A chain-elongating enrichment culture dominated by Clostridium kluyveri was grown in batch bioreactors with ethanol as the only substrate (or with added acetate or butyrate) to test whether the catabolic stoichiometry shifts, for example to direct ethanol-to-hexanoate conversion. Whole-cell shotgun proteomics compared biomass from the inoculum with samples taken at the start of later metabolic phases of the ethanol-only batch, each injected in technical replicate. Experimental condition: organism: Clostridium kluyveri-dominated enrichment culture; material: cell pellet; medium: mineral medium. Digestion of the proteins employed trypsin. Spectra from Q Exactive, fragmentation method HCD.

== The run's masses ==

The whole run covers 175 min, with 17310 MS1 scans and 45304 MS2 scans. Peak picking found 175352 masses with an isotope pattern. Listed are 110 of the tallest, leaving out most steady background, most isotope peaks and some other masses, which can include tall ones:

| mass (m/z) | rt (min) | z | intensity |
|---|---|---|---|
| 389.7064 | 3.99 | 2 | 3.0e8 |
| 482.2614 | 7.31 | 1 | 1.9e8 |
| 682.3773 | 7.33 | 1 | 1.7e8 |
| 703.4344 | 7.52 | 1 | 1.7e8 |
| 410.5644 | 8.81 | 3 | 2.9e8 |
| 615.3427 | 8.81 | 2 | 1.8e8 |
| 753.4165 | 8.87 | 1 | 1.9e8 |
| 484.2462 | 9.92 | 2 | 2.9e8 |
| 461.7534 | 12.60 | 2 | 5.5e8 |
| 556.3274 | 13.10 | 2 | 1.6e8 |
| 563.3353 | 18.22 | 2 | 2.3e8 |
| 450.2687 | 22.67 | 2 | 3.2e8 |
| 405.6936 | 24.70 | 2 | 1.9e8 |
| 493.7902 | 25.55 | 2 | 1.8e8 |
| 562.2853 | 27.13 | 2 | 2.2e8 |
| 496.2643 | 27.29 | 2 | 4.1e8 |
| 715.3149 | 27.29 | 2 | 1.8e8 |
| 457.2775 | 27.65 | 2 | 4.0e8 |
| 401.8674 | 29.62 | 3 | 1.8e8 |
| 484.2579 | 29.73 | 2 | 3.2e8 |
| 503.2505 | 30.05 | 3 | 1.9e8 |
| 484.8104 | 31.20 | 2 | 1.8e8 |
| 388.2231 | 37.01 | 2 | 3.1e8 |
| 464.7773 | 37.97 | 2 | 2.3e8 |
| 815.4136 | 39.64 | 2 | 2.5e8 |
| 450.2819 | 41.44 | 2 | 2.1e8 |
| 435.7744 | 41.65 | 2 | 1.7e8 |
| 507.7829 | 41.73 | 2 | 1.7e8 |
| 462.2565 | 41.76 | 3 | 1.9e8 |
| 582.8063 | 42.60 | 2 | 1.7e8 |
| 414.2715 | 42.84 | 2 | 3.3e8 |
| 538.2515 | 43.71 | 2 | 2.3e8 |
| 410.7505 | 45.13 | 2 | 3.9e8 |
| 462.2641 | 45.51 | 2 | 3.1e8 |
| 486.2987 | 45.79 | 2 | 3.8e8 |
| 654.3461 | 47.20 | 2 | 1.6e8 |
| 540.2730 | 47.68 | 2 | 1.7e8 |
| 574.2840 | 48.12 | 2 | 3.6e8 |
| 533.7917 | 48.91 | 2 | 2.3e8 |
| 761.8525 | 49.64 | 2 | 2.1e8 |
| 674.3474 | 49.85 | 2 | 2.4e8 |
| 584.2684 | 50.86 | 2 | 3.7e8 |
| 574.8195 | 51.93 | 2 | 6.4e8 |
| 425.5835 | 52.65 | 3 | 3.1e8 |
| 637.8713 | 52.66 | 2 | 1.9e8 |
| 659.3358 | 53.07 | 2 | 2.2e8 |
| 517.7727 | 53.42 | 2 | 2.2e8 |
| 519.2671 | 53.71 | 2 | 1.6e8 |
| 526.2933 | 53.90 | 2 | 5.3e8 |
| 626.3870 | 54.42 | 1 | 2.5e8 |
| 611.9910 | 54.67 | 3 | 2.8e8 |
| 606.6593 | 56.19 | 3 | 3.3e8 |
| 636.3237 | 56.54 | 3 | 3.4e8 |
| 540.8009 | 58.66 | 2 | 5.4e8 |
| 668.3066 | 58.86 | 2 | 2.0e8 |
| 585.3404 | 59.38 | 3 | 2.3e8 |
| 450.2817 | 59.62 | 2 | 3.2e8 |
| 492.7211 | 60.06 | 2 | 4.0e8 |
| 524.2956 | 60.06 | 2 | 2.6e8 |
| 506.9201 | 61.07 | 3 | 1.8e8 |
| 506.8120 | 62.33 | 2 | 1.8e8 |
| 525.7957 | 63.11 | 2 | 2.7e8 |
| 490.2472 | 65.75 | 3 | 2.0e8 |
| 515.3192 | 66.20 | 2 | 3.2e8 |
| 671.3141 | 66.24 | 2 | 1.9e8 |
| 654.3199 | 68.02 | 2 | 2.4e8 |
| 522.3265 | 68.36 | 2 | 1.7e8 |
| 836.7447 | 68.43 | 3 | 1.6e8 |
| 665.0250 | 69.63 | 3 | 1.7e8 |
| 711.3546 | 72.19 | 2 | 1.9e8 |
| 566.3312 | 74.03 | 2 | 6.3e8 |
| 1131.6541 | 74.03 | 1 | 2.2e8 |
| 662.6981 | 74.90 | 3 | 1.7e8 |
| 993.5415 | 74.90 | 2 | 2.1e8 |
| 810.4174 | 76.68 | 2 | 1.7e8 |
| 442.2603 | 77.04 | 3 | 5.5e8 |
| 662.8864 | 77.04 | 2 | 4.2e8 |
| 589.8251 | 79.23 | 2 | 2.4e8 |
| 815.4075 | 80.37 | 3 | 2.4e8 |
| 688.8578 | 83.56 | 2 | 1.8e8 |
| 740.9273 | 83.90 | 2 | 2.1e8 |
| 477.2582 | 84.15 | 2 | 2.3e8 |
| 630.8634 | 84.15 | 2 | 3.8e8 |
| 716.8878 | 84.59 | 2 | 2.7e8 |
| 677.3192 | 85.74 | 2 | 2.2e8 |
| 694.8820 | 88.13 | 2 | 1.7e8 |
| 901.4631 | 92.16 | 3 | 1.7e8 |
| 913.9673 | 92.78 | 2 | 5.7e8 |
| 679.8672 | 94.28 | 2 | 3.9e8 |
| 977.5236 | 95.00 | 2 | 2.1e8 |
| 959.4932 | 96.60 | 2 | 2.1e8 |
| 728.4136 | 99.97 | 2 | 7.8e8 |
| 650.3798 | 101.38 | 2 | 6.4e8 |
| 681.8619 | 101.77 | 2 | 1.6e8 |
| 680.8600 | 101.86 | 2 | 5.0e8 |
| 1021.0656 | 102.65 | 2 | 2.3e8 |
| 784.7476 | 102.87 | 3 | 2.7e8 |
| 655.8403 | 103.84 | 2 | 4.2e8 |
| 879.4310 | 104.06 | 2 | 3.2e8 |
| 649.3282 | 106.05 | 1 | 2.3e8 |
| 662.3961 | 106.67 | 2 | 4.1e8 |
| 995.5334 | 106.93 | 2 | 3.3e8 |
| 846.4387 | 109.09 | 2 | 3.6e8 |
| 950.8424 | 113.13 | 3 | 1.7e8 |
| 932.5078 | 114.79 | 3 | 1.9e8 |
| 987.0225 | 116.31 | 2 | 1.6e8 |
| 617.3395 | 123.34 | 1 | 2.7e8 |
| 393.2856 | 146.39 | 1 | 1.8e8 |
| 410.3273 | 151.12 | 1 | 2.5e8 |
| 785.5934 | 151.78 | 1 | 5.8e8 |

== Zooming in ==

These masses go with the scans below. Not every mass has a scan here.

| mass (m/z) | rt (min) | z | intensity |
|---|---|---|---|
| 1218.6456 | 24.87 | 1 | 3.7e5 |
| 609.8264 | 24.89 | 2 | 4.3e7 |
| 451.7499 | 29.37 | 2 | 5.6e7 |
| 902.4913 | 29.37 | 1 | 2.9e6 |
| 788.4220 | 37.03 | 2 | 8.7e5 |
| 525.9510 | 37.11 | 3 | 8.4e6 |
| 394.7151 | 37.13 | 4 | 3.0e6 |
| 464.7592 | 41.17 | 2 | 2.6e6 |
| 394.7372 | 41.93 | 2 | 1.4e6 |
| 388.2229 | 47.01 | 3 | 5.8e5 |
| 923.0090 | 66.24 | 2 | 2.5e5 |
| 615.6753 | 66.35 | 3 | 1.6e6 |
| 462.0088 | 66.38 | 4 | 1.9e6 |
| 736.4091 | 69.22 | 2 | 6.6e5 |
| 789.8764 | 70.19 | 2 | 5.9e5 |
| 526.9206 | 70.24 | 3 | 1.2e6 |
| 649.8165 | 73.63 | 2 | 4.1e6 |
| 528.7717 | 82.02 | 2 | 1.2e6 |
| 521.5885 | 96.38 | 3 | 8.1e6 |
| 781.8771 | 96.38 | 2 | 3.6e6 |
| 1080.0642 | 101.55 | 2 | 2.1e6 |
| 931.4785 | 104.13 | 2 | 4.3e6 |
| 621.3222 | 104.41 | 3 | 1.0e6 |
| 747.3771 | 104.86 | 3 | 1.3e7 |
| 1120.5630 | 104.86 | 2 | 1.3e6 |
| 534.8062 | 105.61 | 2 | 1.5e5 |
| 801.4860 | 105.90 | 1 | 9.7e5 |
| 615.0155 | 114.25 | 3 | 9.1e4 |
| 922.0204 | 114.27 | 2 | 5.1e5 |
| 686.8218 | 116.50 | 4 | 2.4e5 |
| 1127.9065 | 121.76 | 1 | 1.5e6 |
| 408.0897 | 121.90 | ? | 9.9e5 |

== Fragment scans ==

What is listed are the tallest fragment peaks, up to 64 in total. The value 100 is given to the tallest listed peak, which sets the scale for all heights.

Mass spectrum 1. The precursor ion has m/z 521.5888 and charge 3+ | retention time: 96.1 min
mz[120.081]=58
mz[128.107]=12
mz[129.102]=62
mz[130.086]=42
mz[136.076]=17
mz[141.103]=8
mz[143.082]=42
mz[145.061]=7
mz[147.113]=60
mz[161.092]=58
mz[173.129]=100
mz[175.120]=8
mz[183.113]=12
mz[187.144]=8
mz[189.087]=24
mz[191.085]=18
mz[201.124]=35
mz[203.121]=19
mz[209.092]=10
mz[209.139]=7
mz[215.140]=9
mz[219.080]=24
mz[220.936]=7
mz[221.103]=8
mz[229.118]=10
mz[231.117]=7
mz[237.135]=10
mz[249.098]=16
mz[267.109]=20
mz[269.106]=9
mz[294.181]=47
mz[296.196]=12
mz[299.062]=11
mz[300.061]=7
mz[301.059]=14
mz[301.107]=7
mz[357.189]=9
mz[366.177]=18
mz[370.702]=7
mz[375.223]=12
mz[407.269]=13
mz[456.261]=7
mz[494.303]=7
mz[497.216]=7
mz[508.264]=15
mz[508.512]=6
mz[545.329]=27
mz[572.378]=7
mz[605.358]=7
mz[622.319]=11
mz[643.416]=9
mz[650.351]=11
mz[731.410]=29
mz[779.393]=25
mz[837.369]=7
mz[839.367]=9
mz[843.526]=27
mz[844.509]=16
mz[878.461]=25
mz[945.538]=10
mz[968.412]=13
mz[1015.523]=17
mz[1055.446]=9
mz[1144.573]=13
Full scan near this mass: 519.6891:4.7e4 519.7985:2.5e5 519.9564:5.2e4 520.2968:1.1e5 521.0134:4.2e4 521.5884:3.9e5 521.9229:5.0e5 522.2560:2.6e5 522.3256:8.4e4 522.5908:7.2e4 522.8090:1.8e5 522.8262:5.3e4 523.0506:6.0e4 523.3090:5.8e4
Peak identities: y_1+ +K 147.11, y_2+ +F 294.18, y_3+ +L 407.27, y_5+ +NE 650.35, y_6+ +E 779.39, y_7+ +V 878.46, y_8+ +H 1015.52, y_8++ 508.26, y_9+ +E 1144.57, y_10++ +V 622.32, b_2+ +TS 189.09, y_1-H2O+ 129.10, y_1-NH3+ 130.09, a_2+ 161.09, int. VEH 366.18, int. MVEH 497.22, immonium F 120.08
Suggested sequence: TSMVEHVENELFK
Confidence: 0.99
Other candidates: n/a

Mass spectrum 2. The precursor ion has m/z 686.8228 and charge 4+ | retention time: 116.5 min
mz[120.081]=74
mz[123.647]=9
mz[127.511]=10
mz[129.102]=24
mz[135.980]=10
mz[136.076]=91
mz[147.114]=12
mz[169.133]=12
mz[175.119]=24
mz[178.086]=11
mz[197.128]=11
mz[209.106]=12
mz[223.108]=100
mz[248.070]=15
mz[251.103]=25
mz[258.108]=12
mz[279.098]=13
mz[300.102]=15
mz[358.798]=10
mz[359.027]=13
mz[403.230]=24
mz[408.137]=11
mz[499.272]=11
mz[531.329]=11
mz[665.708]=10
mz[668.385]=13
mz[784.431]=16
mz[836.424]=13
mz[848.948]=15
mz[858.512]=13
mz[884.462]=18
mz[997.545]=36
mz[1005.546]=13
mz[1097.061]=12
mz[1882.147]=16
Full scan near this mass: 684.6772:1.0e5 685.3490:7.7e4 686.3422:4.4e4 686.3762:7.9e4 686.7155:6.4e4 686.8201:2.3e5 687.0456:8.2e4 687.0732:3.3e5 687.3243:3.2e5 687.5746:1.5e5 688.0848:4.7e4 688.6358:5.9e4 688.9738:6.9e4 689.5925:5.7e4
Peak identities: y_1+ +R 175.12, y_3+ +LD 403.23, y_4+ +K 531.33, y_5+ +H 668.39, y_7+ +SE 884.46, y_8+ +L 997.55, y_8++ 499.27, y_13++ 784.43, y_14++ +E 848.95, b_2+ +SY 251.10, a_2+ 223.11, int. EQ 258.11, int. YD 279.10, int. YDE 408.14, immonium F 120.08, immonium Y 136.08
Suggested sequence: SYYDENFEETVEQILSEHKLDR
Confidence: 0.90
Other candidates: n/a

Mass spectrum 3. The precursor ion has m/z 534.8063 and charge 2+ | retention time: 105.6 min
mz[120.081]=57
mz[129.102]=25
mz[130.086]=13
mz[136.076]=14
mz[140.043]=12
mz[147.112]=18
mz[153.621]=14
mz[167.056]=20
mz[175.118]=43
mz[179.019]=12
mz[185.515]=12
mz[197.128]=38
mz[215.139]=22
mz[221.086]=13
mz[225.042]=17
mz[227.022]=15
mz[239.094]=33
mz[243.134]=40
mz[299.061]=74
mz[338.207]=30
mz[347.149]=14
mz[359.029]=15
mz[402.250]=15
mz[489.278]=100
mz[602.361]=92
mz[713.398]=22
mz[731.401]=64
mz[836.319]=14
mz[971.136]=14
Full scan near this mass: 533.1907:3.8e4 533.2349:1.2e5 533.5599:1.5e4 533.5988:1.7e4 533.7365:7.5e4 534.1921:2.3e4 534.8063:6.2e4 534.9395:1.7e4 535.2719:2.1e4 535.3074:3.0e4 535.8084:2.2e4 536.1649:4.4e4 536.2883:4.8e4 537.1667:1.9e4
Peak identities: y_1+ +R 175.12, y_3+ +NL 402.25, y_4+ +S 489.28, y_5+ +L 602.36, y_6+ +E 731.40, b_3+ +[Gln->pyro-Glu]-QLI 338.21, y_6-H2O+ 713.40, a_2+ 197.13, int. IE-CO 215.14, int. IE 243.13
Suggested sequence: [Gln->pyro-Glu]-QLIELSNLR
Confidence: 0.90
Other candidates: n/a

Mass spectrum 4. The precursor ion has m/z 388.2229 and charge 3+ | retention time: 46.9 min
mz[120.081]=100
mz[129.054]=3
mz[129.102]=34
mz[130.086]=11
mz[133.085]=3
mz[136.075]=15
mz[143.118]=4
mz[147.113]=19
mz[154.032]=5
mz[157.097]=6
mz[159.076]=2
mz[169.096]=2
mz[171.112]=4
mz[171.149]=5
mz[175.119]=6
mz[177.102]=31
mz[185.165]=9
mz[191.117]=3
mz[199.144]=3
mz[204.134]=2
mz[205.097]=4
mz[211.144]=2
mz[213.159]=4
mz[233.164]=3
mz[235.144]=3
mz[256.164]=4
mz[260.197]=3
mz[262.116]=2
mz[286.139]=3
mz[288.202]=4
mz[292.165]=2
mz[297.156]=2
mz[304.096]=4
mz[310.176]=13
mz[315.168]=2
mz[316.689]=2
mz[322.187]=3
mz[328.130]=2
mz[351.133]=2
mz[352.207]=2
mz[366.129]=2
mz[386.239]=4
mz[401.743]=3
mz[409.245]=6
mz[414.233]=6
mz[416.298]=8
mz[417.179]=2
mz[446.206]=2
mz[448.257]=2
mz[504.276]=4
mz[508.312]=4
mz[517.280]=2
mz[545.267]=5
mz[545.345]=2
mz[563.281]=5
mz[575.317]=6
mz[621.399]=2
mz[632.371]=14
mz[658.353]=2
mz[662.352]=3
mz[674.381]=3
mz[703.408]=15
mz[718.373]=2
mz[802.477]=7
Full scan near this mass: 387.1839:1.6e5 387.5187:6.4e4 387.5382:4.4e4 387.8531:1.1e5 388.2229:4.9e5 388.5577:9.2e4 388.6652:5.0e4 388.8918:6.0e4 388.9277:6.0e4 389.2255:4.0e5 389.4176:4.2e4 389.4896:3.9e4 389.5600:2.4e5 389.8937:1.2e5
Peak identities: y_1+ +K 147.11, y_3+ +IR 416.30, y_4+ +E 545.35, y_5+ +S 632.37, y_5++ 316.69, y_6+ +A 703.41, y_6++ 352.21, y_7+ +V 802.48, y_7++ 401.74, b_2+ +GF 205.10, b_3+ +G 262.12, y_1-H2O+ 129.10, y_1-NH3+ 130.09, a_2+ 177.10, int. VA-CO 143.12, int. GV 157.10, int. AS 159.08, int. VA 171.11, int. VV-CO 171.15, int. VV 199.14, int. GVV 256.16, immonium F 120.08
Suggested sequence: GFGVVASEIRK
Confidence: 0.98
Other candidates: n/a

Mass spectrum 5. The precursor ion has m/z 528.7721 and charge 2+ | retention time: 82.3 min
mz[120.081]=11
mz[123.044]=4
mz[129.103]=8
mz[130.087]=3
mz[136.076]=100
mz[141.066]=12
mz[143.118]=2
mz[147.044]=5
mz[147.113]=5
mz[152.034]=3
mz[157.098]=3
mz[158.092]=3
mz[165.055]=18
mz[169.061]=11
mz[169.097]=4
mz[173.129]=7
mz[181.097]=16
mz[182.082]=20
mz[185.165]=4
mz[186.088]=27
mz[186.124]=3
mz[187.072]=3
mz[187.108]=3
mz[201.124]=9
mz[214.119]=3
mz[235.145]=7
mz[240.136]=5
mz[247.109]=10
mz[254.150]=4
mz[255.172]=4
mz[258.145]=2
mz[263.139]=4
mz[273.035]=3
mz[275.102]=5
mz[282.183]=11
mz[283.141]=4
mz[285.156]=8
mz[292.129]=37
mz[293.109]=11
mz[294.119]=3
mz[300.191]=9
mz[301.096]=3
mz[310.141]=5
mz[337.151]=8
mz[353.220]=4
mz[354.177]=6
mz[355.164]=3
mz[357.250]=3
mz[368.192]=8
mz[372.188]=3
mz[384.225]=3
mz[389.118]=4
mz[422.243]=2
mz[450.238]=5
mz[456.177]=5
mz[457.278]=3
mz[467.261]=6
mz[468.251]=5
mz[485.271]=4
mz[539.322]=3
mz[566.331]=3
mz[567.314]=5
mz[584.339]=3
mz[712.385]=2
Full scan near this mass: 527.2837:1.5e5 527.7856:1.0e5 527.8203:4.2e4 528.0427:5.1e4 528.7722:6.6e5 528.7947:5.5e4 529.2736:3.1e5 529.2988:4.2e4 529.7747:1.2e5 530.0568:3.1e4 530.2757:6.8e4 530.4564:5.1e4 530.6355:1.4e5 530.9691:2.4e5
Peak identities: y_1+ +Y 182.08, y_2+ +Q 310.14, b_2+ +AN 186.09, b_3+ +V 285.16, b_4+ +S 372.19, b_5+ +L 485.27, b_6+ +V 584.34, y_2-H2O+ 292.13, y_3-NH3+ 456.18, b_2-NH3+ 169.06, b_4-H2O+ 354.18, b_4-NH3+ 355.16, b_5-H2O+ 467.26, b_5-NH3+ 468.25, b_6-H2O+ 566.33, b_6-NH3+ 567.31, a_2+ 158.09, a_5+ 457.28, int. VS-H2O 169.10, int. SL-CO 173.13, int. NV-CO 186.12, int. VS 187.11, int. SL 201.12, int. NV 214.12, int. VY-CO 235.15, int. VY 263.14, int. VSL-H2O 282.18, int. VSL 300.19, immonium Y 136.08
Suggested sequence: ANVSLVYQY
Confidence: 0.99
Other candidates: n/a

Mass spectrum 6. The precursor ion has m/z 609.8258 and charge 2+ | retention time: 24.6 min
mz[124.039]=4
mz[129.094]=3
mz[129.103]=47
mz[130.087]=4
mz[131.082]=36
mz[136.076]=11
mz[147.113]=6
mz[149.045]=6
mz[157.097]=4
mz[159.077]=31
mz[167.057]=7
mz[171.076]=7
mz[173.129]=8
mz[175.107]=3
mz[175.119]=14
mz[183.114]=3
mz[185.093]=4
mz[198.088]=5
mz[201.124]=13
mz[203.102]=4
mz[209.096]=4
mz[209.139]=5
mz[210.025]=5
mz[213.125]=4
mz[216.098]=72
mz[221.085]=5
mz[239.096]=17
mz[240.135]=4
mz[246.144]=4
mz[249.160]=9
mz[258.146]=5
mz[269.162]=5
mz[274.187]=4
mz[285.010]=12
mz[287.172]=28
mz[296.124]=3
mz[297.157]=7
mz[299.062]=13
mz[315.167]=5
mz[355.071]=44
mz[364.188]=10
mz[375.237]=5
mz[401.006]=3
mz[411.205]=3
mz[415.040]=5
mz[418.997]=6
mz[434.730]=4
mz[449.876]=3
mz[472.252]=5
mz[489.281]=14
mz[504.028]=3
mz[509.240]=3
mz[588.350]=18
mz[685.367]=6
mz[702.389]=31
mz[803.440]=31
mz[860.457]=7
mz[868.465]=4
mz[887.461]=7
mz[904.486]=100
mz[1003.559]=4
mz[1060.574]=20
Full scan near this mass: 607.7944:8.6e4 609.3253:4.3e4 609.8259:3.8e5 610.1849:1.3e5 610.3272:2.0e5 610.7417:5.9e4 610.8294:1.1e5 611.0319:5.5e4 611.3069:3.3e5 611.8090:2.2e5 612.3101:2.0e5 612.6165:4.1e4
Peak identities: y_1+ +R 175.12, y_2+ +V 274.19, y_3+ +T 375.24, y_4+ +N 489.28, y_5+ +V 588.35, y_6+ +N 702.39, y_7+ +T 803.44, y_8+ +T 904.49, y_9+ +V 1003.56, y_10+ +G 1060.57, b_2+ +SA 159.08, b_3+ +G 216.10, b_4+ +V 315.17, y_4-NH3+ 472.25, y_6-NH3+ 685.37, y_8-NH3+ 887.46, b_3-H2O+ 198.09, b_4-H2O+ 297.16, a_2+ 131.08, a_4+ 287.17, int. GV-CO 129.10, int. GV 157.10, int. VT-CO 173.13, int. TT-CO 175.11, int. VT-H2O 183.11, int. TT-H2O 185.09, int. VT 201.12, int. TT 203.10, int. GVT-H2O 240.14, int. GVT 258.15
Suggested sequence: SAGVTTNVNTVR
Confidence: 0.99
Other candidates: n/a

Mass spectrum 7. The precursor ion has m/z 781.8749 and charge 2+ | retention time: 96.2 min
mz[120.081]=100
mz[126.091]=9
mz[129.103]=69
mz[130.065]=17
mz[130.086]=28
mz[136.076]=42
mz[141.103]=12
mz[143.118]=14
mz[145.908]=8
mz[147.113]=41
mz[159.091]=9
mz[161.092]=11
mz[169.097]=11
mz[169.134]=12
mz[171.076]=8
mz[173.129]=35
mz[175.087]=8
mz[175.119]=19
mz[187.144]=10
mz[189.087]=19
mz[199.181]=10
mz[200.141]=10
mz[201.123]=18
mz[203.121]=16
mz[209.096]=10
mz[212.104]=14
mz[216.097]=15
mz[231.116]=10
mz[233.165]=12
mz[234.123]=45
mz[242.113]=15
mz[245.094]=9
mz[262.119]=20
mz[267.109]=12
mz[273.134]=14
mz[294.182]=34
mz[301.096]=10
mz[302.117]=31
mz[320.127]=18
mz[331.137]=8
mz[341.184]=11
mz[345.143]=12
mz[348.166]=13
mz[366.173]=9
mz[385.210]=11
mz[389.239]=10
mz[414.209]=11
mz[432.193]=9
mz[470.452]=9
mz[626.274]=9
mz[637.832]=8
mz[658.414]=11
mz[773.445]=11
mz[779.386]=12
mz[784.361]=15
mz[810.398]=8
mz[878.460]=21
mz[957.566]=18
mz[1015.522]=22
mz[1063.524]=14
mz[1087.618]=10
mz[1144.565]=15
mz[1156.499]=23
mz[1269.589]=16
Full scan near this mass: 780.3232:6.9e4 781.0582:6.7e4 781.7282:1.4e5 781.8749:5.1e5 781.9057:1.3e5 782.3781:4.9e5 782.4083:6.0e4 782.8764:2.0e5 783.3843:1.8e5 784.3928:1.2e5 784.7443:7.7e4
The same neutral mass as scan 1, at another charge and at about the same time. Shared peaks include that scan's b_2+, y_1+, y_2+, y_6+, y_7+, y_8+ and y_9+.
Peak identities: y_1+ +K 147.11, y_2+ +F 294.18, y_6+ 779.39, y_7+ +V 878.46, y_8+ +H 1015.52, y_9+ +E 1144.57, b_2+ +TS 189.09, b_3+ +M 320.13, b_7+ 784.36, b_10+ +ENE 1156.50, b_11+ +L 1269.59, y_1-H2O+ 129.10, y_1-NH3+ 130.09, b_2-H2O+ 171.08, b_3-H2O+ 302.12, a_2+ 161.09, immonium F 120.08
Suggested sequence: TSMVEHVENELFK
Confidence: 0.90
Other candidates: n/a

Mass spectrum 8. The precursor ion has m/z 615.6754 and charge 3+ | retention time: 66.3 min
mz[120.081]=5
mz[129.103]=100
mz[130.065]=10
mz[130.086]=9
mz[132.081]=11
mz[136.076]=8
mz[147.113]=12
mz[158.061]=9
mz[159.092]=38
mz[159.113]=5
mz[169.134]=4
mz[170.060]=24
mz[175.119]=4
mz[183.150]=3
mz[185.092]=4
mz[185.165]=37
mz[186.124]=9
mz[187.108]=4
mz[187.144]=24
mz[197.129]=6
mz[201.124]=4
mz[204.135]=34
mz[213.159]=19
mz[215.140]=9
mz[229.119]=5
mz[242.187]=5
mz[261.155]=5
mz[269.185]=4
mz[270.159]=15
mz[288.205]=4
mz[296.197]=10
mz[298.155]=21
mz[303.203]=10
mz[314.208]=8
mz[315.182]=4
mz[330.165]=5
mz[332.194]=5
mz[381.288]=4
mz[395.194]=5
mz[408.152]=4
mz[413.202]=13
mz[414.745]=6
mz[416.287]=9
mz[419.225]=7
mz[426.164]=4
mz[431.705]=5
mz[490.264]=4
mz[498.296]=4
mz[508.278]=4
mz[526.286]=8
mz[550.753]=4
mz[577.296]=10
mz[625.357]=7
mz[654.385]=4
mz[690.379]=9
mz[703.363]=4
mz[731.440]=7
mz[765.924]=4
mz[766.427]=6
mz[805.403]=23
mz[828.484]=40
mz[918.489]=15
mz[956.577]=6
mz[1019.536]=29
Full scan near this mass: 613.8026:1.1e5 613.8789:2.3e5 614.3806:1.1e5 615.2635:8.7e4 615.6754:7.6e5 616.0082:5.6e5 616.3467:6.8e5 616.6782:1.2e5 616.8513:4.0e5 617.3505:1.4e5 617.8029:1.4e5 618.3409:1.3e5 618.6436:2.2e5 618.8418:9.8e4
Peak identities: y_1+ +K 147.11, y_2+ +G 204.14, y_3+ +V 303.20, y_4+ +L 416.29, y_8+ 828.48, y_8++ 414.75, y_9+ +K 956.58, y_15++ 765.92, b_2+ +WK 315.18, y_1-H2O+ 129.10, y_1-NH3+ 130.09, y_2-H2O+ 186.12, y_2-NH3+ 187.11, b_2-NH3+ 298.16, int. PSLD 413.20, int. PSLDL 526.29, int. PSLDLV 625.36, immonium W 159.09, y_15++ isotope 766.43
Suggested sequence: WKEGSSTLKPSLDLVGK
Confidence: 0.99
Other candidates: n/a

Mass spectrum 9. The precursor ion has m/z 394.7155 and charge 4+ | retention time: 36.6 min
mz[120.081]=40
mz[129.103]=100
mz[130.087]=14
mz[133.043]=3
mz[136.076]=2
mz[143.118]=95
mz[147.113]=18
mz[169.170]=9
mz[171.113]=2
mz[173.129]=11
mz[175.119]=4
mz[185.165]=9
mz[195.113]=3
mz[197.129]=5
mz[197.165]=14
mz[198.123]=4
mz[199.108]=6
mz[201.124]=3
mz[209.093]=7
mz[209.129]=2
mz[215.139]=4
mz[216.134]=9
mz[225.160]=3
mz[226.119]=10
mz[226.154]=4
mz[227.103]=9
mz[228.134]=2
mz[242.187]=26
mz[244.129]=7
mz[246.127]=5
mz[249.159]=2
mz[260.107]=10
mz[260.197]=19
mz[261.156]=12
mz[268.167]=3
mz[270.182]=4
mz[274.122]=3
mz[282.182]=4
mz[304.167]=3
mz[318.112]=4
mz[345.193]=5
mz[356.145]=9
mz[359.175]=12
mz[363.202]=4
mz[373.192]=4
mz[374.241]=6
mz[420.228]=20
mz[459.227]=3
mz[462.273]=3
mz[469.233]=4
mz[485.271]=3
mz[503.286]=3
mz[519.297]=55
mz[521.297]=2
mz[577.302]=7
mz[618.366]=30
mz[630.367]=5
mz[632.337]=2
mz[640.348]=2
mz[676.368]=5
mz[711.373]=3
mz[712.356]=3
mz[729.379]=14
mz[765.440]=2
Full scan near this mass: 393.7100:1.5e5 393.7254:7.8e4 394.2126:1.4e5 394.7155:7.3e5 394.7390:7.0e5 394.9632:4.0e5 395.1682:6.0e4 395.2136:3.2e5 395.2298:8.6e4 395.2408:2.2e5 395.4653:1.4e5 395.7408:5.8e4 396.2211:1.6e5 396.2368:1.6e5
Peak identities: y_1+ +K 147.11, y_2+ +N 261.16, y_3+ +L 374.24, y_4+ +E 503.29, y_6+ +PE 729.38, y_10++++ 304.17, b_2+ +SK 216.13, b_3+ +F 363.20, y_1-H2O+ 129.10, y_1-NH3+ 130.09, y_2-NH3+ 244.13, y_4-H2O+ 485.27, y_6-H2O+ 711.37, y_6-NH3+ 712.36, b_2-H2O+ 198.12, b_2-NH3+ 199.11, b_3-H2O+ 345.19, int. PEE 356.15, int. PEEL 469.23, immonium F 120.08
Suggested sequence: SKFNEIKPEELNK
Confidence: 0.99
Other candidates: n/a

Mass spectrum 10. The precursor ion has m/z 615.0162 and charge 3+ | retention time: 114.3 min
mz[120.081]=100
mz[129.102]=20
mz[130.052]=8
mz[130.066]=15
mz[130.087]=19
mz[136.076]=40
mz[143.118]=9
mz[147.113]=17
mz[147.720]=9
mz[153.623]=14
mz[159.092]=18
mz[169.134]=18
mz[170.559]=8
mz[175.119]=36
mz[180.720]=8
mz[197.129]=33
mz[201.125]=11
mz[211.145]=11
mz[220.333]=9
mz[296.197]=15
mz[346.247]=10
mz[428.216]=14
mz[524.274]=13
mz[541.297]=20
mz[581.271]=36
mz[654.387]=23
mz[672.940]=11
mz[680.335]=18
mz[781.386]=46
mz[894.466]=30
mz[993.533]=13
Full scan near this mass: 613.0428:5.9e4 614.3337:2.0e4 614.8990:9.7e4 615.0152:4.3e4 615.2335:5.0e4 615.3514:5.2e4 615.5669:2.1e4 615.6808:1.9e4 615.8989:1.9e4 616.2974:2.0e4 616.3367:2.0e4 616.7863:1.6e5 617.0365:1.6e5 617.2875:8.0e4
Peak identities: y_1+ +R 175.12, y_4+ +YQD 581.27, y_5+ +V 680.34, y_6+ +T 781.39, y_7+ +I 894.47, y_8+ +V 993.53, b_4+ 428.22, b_5+ +I 541.30, b_6+ +I 654.39, b_5-NH3+ 524.27, int. PV-CO 169.13, int. PV 197.13, int. TV 201.13, int. IP 211.15, int. PVV 296.20, immonium Y 136.08
Suggested sequence: QEGLIIPVVITVYQDR
Confidence: 0.99
Other candidates: n/a

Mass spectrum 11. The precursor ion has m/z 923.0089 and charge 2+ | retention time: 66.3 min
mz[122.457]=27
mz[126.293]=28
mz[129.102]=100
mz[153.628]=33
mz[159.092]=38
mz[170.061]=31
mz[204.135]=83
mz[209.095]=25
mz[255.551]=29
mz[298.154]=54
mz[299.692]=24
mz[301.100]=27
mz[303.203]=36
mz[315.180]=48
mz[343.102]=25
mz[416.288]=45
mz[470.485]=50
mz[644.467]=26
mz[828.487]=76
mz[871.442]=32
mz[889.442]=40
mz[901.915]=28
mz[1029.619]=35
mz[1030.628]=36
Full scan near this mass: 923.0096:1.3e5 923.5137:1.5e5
The same neutral mass as scan 8, at another charge and at about the same time. Shared peaks include that scan's b_2+, y_2+, y_3+, y_4+ and y_8+.
Peak identities: y_2+ +GK 204.14, y_3+ +V 303.20, y_4+ +L 416.29, y_8+ 828.49, b_2+ +WK 315.18, b_8+ 889.44, y_1-H2O+ 129.10, b_2-NH3+ 298.15, b_8-H2O+ 871.44, immonium W 159.09
Suggested sequence: WKEGSSTLKPSLDLVGK
Confidence: 0.90
Other candidates: n/a

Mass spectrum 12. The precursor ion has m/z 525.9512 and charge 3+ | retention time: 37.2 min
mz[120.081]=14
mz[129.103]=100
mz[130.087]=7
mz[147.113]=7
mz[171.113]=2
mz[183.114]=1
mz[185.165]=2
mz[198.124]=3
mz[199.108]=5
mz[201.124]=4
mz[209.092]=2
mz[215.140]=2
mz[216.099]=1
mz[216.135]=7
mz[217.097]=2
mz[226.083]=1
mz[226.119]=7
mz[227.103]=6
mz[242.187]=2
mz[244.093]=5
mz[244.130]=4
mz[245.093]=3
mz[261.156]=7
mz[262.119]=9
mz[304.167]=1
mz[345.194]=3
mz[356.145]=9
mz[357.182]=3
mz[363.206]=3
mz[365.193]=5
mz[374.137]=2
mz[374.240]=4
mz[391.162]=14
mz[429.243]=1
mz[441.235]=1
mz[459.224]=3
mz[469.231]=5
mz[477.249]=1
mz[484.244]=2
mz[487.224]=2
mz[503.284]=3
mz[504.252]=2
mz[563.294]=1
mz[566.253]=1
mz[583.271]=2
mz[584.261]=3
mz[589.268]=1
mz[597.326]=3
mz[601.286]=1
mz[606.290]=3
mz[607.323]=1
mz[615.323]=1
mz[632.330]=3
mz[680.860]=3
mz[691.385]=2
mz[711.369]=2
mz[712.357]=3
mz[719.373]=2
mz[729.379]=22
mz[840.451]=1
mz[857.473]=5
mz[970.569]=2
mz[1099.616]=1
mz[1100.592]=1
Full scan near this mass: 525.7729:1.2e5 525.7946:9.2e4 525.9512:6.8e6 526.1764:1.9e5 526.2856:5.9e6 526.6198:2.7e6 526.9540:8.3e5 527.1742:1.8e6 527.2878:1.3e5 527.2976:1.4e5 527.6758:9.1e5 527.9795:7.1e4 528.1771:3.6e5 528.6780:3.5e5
The same neutral mass as scan 9, at another charge. Recurring here: that scan's b_2+, b_3+, y_1+, y_2+, y_3+, y_4+ and y_6+.
Peak identities: y_1+ +K 147.11, y_2+ +N 261.16, y_3+ +L 374.24, y_4+ +E 503.28, y_5+ +E 632.33, y_6+ +P 729.38, y_6++ 365.19, y_7+ +K 857.47, y_7++ 429.24, y_8+ +I 970.57, y_9+ +E 1099.62, y_10++ +N 607.32, y_11++ +F 680.86, b_2+ +SK 216.14, b_3+ +F 363.21, b_4+ +N 477.25, b_5+ +E 606.29, b_6+ +I 719.37, y_1-H2O+ 129.10, y_1-NH3+ 130.09, y_2-NH3+ 244.13, y_6-H2O+ 711.37, y_6-NH3+ 712.36, y_7-NH3+ 840.45, b_2-H2O+ 198.12, b_2-NH3+ 199.11, b_3-H2O+ 345.19, b_5-NH3+ 589.27, int. PEE 356.15, int. FNE 391.16, int. PEEL 469.23, int. KPEE 484.24, int. PEELN 583.27, immonium F 120.08
Suggested sequence: SKFNEIKPEELNK
Confidence: 0.99
Other candidates: n/a

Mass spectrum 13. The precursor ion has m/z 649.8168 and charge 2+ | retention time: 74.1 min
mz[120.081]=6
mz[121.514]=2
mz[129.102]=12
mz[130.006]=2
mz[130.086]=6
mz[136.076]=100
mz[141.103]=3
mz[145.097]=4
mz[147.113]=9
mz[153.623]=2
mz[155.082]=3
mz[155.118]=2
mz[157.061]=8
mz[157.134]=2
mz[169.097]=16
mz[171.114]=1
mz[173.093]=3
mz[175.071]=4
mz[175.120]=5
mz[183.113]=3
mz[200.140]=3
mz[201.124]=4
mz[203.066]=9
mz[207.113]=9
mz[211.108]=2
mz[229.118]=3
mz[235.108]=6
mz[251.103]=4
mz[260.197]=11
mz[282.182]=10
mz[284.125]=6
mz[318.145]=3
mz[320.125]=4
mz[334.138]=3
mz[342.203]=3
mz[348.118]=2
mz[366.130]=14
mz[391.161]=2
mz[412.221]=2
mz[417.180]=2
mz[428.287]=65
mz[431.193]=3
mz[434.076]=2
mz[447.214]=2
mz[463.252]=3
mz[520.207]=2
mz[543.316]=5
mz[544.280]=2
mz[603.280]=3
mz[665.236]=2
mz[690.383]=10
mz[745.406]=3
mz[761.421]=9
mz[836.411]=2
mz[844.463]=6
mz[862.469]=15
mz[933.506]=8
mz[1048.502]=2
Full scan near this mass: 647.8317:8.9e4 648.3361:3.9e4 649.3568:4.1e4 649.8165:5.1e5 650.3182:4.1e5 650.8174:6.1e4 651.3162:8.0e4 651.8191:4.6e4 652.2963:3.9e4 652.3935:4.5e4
Peak identities: y_1+ +K 147.11, y_2+ +I 260.20, y_4+ +PA 428.29, y_5+ +D 543.32, y_6+ +F 690.38, y_7+ +A 761.42, y_8+ +T 862.47, y_9+ +A 933.51, b_2+ +SD 203.07, b_3+ +Y 366.13, y_1-H2O+ 129.10, y_1-NH3+ 130.09, y_8-H2O+ 844.46, b_3-H2O+ 348.12, b_5-H2O+ 520.21, a_2+ 175.07, int. PA-CO 141.10, int. AT-CO 145.10, int. AT-H2O 155.08, int. PA 169.10, int. AT 173.09, int. YA-CO 207.11, int. YA 235.11, int. PAI 282.18, int. DPA 284.13, int. AFD 334.14, int. AFDP 431.19, immonium F 120.08, immonium Y 136.08
Suggested sequence: SDYATAFDPAIK
Confidence: 0.99
Other candidates: n/a

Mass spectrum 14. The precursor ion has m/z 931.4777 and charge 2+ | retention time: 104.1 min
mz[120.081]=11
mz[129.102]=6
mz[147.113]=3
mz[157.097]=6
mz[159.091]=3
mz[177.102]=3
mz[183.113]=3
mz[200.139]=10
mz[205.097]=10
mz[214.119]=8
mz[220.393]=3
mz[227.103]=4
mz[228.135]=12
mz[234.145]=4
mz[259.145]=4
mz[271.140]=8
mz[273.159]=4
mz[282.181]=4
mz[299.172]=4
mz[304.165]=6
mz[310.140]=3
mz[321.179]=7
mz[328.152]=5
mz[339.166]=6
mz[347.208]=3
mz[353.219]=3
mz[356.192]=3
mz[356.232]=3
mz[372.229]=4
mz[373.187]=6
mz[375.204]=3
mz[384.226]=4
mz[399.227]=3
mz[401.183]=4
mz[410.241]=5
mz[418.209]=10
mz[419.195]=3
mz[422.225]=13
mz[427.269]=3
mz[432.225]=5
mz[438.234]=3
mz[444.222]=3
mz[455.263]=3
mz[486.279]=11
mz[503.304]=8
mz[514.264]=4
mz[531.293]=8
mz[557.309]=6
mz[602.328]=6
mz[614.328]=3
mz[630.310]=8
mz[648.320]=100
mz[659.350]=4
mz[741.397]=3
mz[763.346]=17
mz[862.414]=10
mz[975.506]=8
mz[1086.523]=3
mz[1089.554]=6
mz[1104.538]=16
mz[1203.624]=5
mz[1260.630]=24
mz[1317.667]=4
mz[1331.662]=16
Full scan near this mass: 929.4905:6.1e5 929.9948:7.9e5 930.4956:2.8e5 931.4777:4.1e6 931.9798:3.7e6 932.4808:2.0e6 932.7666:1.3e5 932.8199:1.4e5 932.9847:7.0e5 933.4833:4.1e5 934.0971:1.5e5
Peak identities: y_1+ +K 147.11, y_2+ +S 234.15, y_3+ +S 321.18, y_4+ +T 422.23, y_6+ +PE 648.32, y_7+ +D 763.35, y_8+ +V 862.41, y_9+ +I 975.51, y_10+ +E 1104.54, y_11+ +V 1203.62, y_12+ +G 1260.63, y_13+ +A 1331.66, b_2+ +FG 205.10, b_3+ +V 304.17, b_4+ +N 418.21, b_5+ +L 531.29, b_6+ +A 602.33, b_7+ +G 659.35, y_1-H2O+ 129.10, y_6-H2O+ 630.31, y_10-H2O+ 1086.52, b_4-NH3+ 401.18, b_5-NH3+ 514.26, b_8-NH3+ 741.40, a_2+ 177.10, int. GV 157.10, int. NL-CO 200.14, int. VN 214.12, int. PE 227.10, int. NL 228.14, int. GVN 271.14, int. NLA 299.17, int. PET-H2O 310.14, int. PET 328.15, int. NLAG 356.19, int. GVNL 384.23, int. GVEI 399.23, immonium F 120.08
Suggested sequence: FGVNLAGVEIVDPETSSK
Confidence: 0.99
Other candidates: n/a

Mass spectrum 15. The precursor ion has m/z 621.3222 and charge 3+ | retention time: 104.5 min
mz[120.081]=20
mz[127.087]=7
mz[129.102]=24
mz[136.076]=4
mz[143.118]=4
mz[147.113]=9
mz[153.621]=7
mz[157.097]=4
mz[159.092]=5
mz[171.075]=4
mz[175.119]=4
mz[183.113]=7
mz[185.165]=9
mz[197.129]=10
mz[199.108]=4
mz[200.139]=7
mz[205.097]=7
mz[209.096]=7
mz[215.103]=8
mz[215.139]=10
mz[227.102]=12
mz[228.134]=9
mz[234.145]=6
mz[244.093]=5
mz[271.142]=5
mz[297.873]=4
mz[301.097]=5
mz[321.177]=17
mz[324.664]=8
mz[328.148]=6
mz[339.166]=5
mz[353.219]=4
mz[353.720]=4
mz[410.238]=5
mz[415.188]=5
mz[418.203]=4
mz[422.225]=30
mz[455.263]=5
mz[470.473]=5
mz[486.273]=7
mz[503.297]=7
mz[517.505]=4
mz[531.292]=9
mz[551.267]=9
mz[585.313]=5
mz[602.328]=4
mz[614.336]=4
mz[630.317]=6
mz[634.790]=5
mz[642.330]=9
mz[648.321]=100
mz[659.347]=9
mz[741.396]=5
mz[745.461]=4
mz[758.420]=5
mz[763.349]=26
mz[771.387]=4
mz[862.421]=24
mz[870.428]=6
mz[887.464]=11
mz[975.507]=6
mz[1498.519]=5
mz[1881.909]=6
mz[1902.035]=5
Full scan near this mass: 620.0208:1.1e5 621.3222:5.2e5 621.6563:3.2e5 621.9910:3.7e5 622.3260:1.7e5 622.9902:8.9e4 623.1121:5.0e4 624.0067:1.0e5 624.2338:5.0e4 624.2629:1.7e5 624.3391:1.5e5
Same neutral mass as scan 14, at another charge and at about the same time. Shared peaks include scan 14's y_1+, y_2+, y_3+, y_4+, y_6+, y_7+, y_8+ and y_9+.
Peak identities: y_1+ +K 147.11, y_2+ +S 234.15, y_3+ +S 321.18, y_4+ +T 422.23, y_5+ +E 551.27, y_6+ +P 648.32, y_6++ 324.66, y_7+ +D 763.35, y_8+ +V 862.42, y_9+ +I 975.51, b_2+ +FG 205.10, b_5+ +VNL 531.29, b_6+ +A 602.33, b_7+ +G 659.35, b_8+ +V 758.42, b_9+ +E 887.46, y_1-H2O+ 129.10, y_15-NH3++ 771.39, b_7-NH3+ 642.33, b_8-NH3+ 741.40, b_9-NH3+ 870.43, a_5+ 503.30, int. GV 157.10, int. PE-CO 199.11, int. NL-CO 200.14, int. VD 215.10, int. PE 227.10, int. NL 228.13, int. GVN 271.14, int. PET 328.15, immonium F 120.08
Suggested sequence: FGVNLAGVEIVDPETSSK
Confidence: 0.99
Other candidates: n/a

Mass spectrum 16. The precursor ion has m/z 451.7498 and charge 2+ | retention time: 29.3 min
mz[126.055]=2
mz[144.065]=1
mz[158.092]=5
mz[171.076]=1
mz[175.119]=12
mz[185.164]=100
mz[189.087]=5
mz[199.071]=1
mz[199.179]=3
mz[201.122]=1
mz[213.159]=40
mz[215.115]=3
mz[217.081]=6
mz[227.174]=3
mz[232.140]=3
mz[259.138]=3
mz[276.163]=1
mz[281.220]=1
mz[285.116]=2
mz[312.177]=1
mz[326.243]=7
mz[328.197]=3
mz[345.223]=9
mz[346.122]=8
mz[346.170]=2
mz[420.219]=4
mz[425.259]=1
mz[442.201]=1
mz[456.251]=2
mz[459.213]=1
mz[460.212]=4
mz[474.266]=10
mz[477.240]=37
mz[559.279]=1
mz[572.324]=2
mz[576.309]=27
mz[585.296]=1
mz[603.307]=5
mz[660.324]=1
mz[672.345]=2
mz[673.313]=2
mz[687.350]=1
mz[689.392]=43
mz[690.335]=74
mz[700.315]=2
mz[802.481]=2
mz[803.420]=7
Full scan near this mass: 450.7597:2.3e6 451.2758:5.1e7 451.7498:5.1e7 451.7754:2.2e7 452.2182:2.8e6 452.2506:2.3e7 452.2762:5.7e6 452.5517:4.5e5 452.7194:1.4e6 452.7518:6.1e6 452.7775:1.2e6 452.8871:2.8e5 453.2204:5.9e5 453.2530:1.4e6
Peak identities: y_1+ +R 175.12, y_2+ +G 232.14, y_3+ +L 345.22, y_4+ +E 474.27, y_5+ +E 603.31, y_6+ +S 690.34, y_7+ +I 803.42, b_2+ +VI 213.16, y_1-NH3+ 158.09, y_2-NH3+ 215.12, y_3-NH3+ 328.20, y_4-H2O+ 456.25, y_5-H2O+ 585.30, y_6-NH3+ 673.31, a_2+ 185.16, int. SE-CO 189.09, int. SE-H2O 199.07, int. IS 201.12, int. SE 217.08, int. SEE 346.12
Suggested sequence: VISEELGR
Confidence: 0.99
Other candidates: n/a

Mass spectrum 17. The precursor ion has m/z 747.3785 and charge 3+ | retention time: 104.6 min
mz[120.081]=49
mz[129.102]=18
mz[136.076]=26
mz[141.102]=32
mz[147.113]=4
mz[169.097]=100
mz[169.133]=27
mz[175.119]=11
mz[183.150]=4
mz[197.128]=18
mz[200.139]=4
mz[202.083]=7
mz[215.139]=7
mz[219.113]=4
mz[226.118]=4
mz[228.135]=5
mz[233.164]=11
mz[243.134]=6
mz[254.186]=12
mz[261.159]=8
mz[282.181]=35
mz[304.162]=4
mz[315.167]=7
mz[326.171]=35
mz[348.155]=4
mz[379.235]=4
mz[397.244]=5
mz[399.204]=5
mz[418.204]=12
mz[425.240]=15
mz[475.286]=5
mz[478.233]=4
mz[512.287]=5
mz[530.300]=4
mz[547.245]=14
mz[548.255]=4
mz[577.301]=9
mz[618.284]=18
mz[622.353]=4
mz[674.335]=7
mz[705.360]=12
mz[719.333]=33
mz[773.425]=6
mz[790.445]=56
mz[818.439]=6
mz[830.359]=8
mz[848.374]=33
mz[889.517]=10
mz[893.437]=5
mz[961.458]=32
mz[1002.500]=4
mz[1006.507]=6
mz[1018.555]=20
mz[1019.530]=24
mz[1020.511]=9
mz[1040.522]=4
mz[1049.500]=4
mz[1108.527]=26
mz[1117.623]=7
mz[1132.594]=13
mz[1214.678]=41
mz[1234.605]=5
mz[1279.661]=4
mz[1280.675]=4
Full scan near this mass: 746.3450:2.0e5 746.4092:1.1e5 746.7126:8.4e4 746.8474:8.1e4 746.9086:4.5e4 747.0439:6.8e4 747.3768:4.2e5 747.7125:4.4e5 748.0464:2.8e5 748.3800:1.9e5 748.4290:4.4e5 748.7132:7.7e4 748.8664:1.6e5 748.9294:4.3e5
Peak identities: y_1+ +R 175.12, y_2+ +E 304.16, y_3+ +N 418.20, y_4+ +E 547.25, y_5+ +A 618.28, y_6+ +T 719.33, y_7+ +E 848.37, y_8+ +L 961.46, y_9+ +F 1108.53, b_3+ +KEG 315.17, b_4+ +Y 478.23, b_5+ +V 577.30, b_6+ +Q 705.36, b_7+ +I 818.44, b_10+ +SNI 1132.59, b_11+ +F 1279.66, y_7-H2O+ 830.36, a_7+ 790.45, immonium F 120.08, immonium Y 136.08, b_11+ isotope 1280.68
Suggested sequence: KEGYVQISNIFLETAENER
Confidence: 0.99
Other candidates: n/a

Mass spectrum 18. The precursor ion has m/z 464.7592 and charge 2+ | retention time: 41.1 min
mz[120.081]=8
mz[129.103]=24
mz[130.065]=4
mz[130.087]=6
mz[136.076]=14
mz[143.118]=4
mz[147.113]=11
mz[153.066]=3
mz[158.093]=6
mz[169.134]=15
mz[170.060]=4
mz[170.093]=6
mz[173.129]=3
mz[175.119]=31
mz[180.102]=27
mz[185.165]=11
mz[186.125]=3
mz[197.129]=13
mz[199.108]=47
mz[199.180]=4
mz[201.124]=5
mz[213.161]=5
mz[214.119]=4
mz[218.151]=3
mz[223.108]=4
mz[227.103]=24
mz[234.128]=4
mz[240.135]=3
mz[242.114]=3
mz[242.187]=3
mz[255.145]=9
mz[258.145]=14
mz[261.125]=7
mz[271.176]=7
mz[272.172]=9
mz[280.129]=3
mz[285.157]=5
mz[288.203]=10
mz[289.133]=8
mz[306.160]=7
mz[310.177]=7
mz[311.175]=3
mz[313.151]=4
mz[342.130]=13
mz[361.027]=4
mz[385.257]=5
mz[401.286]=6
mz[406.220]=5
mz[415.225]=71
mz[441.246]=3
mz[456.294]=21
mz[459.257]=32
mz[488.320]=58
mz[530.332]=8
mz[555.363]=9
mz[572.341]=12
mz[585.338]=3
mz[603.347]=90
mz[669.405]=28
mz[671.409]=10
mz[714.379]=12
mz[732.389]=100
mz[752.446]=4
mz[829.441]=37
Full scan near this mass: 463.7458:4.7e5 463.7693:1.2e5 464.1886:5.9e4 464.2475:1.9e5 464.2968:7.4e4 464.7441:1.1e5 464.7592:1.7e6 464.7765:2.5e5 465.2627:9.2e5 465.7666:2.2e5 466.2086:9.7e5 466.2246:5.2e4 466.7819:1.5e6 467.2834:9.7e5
Peak identities: y_1+ +R 175.12, y_2+ +L 288.20, y_3+ +L 401.29, y_4+ +S 488.32, y_5+ +D 603.35, y_6+ +E 732.39, y_7+ +P 829.44, y_7++ 415.23, b_2+ +VP 197.13, y_1-NH3+ 158.09, y_2-NH3+ 271.18, y_5-H2O+ 585.34, y_6-H2O+ 714.38, y_7-H2O++ 406.22, a_2+ 169.13, int. SL-CO 173.13, int. PE-CO 199.11, int. SL 201.12, int. PE 227.10, int. PED 342.13
Suggested sequence: VPEDSLLR
Confidence: 0.99
Other candidates: n/a

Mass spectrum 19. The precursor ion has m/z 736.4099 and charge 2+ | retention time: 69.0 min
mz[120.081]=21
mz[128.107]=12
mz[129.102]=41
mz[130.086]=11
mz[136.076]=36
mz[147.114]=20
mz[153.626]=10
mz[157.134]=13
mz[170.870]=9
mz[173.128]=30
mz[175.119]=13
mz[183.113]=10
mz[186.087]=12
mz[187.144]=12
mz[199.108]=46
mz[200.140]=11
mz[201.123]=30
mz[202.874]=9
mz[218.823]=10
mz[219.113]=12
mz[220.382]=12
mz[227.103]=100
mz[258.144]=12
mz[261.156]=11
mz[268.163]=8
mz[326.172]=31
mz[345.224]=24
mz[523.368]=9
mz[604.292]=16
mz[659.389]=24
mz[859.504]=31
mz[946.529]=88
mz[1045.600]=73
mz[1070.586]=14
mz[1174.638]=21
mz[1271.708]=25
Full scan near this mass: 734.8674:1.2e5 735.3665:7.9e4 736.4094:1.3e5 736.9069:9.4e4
Peak identities: y_1+ +R 175.12, y_3+ +GL 345.22, y_6+ +NTV 659.39, y_8+ +SI 859.50, y_9+ +S 946.53, y_10+ +V 1045.60, y_11+ +E 1174.64, y_12+ +P 1271.71, b_2+ +VT 201.12, b_2-H2O+ 183.11, a_2+ 173.13, int. TP 199.11, int. PE 227.10, int. TVG 258.14, int. PEV 326.17
Suggested sequence: VTPEVSSINTVGLR
Confidence: 0.99
Other candidates: n/a

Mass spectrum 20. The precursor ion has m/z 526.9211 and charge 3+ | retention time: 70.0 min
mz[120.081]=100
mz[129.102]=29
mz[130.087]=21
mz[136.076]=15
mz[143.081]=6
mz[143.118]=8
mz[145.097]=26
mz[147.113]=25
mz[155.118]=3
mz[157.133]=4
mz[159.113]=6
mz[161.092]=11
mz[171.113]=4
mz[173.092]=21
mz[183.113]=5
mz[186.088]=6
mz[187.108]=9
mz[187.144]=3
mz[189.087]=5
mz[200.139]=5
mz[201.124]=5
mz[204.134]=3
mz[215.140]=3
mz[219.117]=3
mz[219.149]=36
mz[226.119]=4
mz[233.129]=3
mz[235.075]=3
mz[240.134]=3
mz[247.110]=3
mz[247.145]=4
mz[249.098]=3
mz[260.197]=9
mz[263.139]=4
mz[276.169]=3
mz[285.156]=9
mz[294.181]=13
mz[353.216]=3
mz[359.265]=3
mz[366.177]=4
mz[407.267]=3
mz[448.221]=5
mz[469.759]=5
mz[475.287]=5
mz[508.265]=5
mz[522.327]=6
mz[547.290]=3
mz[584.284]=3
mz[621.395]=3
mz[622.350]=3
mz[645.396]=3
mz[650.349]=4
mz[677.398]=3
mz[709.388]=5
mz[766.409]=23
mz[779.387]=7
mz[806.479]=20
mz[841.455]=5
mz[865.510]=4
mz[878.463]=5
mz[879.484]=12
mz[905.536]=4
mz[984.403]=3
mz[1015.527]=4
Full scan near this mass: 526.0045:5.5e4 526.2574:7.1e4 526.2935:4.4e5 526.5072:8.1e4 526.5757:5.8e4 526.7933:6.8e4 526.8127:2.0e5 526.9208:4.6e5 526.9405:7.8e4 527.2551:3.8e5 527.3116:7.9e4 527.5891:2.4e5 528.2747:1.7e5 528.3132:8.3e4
Relative to scan 1, this peptide measures about 16.00 Da heavier. Recurring here: that scan's y_1+, y_2+, y_3+, y_5+, y_6+, y_7+, y_8+ and y_8++.
Peak identities: y_1+ +K 147.11, y_2+ +F 294.18, y_3+ +L 407.27, y_3++ 204.13, y_5+ +NE 650.35, y_6+ +E 779.39, y_7+ +V 878.46, y_8+ +H 1015.53, y_8++ 508.27, b_2+ +TS 189.09, y_1-H2O+ 129.10, y_1-NH3+ 130.09, y_2-H2O+ 276.17, a_2+ 161.09, int. VEH 366.18, immonium F 120.08
Suggested sequence: TSM[Oxidation]VEHVENELFK
Confidence: 0.99
Other candidates: n/a

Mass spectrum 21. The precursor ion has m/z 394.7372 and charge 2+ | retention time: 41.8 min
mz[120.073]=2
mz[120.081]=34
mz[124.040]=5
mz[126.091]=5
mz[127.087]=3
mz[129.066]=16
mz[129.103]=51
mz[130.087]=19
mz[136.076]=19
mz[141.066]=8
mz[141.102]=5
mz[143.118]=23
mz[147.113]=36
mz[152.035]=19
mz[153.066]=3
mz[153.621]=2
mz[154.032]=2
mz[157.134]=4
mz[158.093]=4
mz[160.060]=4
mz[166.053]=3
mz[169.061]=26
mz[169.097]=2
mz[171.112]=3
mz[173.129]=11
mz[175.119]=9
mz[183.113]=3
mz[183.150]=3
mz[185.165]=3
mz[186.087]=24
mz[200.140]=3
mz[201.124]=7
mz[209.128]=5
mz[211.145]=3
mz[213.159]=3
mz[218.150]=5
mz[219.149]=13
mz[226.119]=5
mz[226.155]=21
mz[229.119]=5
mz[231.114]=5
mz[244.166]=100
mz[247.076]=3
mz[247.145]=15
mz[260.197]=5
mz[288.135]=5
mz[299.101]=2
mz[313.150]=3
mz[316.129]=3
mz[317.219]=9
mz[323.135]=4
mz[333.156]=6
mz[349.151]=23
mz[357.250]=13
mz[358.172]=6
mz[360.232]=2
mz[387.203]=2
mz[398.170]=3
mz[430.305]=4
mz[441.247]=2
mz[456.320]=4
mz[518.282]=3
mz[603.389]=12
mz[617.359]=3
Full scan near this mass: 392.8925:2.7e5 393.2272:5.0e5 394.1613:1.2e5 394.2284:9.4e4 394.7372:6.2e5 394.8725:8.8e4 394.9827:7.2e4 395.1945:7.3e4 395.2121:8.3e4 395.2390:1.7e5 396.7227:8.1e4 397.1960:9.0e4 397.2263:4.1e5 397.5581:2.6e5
Peak identities: y_1+ +K 147.11, y_2+ +P 244.17, y_3+ +I 357.25, y_4+ +V 456.32, y_5+ +F 603.39, b_2+ +GQ 186.09, b_3+ +F 333.16, y_1-H2O+ 129.10, y_1-NH3+ 130.09, y_2-H2O+ 226.16, b_2-NH3+ 169.06, b_3-NH3+ 316.13, a_2+ 158.09, int. IP-CO 183.15, int. VI-CO 185.17, int. IP 211.15, int. VI 213.16, int. FV-CO 219.15, int. FV 247.15, immonium F 120.08
Suggested sequence: GQFVIPK
Confidence: 0.95
Other candidates: n/a

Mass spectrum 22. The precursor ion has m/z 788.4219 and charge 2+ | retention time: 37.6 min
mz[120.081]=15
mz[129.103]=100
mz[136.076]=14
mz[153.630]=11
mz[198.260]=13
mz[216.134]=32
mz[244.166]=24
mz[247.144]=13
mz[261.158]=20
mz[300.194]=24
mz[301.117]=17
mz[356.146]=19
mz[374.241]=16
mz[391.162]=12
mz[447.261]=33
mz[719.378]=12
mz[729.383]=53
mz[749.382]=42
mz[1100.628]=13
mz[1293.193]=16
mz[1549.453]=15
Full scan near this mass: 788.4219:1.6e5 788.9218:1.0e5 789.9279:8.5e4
Same neutral mass as scan 12, in a different charge state and at about the same time. Recurring here: that scan's b_2+, b_6+, y_2+, y_3+ and y_6+.
Peak identities: y_2+ +NK 261.16, y_3+ +L 374.24, y_6+ +PEE 729.38, b_2+ +SK 216.13, b_6+ 719.38, y_1-H2O+ 129.10, int. PEE 356.15, int. FNE 391.16, immonium F 120.08
Suggested sequence: SKFNEIKPEELNK
Confidence: 0.90
Other candidates: n/a

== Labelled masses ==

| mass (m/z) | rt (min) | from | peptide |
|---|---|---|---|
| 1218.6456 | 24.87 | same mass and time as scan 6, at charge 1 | SAGVTTNVNTVR |
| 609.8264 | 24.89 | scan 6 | SAGVTTNVNTVR |
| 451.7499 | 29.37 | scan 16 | VISEELGR |
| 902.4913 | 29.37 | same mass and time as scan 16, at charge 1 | VISEELGR |
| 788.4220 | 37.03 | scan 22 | SKFNEIKPEELNK |
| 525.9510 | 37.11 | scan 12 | SKFNEIKPEELNK |
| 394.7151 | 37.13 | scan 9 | SKFNEIKPEELNK |
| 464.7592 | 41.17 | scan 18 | VPEDSLLR |
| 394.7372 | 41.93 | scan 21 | GQFVIPK |
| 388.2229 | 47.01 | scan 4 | GFGVVASEIRK |
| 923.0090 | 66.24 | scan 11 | WKEGSSTLKPSLDLVGK |
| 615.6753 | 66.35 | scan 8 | WKEGSSTLKPSLDLVGK |
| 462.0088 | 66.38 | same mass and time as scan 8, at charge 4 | WKEGSSTLKPSLDLVGK |
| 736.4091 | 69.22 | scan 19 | VTPEVSSINTVGLR |
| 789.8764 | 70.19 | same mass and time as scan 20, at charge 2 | TSM[Oxidation]VEHVENELFK |
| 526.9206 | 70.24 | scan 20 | TSM[Oxidation]VEHVENELFK |
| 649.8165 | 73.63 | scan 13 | SDYATAFDPAIK |
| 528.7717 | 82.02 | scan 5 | ANVSLVYQY |
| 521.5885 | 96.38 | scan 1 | TSMVEHVENELFK |
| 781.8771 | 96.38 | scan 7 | TSMVEHVENELFK |
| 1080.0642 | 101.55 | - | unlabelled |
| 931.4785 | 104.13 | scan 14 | FGVNLAGVEIVDPETSSK |
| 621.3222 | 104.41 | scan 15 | FGVNLAGVEIVDPETSSK |
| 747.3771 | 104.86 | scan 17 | KEGYVQISNIFLETAENER |
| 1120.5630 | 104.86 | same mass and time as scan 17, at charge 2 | KEGYVQISNIFLETAENER |
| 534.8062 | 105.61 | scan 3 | [Gln->pyro-Glu]-QLIELSNLR |
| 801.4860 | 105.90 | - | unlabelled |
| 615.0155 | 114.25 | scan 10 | QEGLIIPVVITVYQDR |
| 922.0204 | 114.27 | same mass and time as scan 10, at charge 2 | QEGLIIPVVITVYQDR |
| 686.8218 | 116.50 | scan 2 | SYYDENFEETVEQILSEHKLDR |
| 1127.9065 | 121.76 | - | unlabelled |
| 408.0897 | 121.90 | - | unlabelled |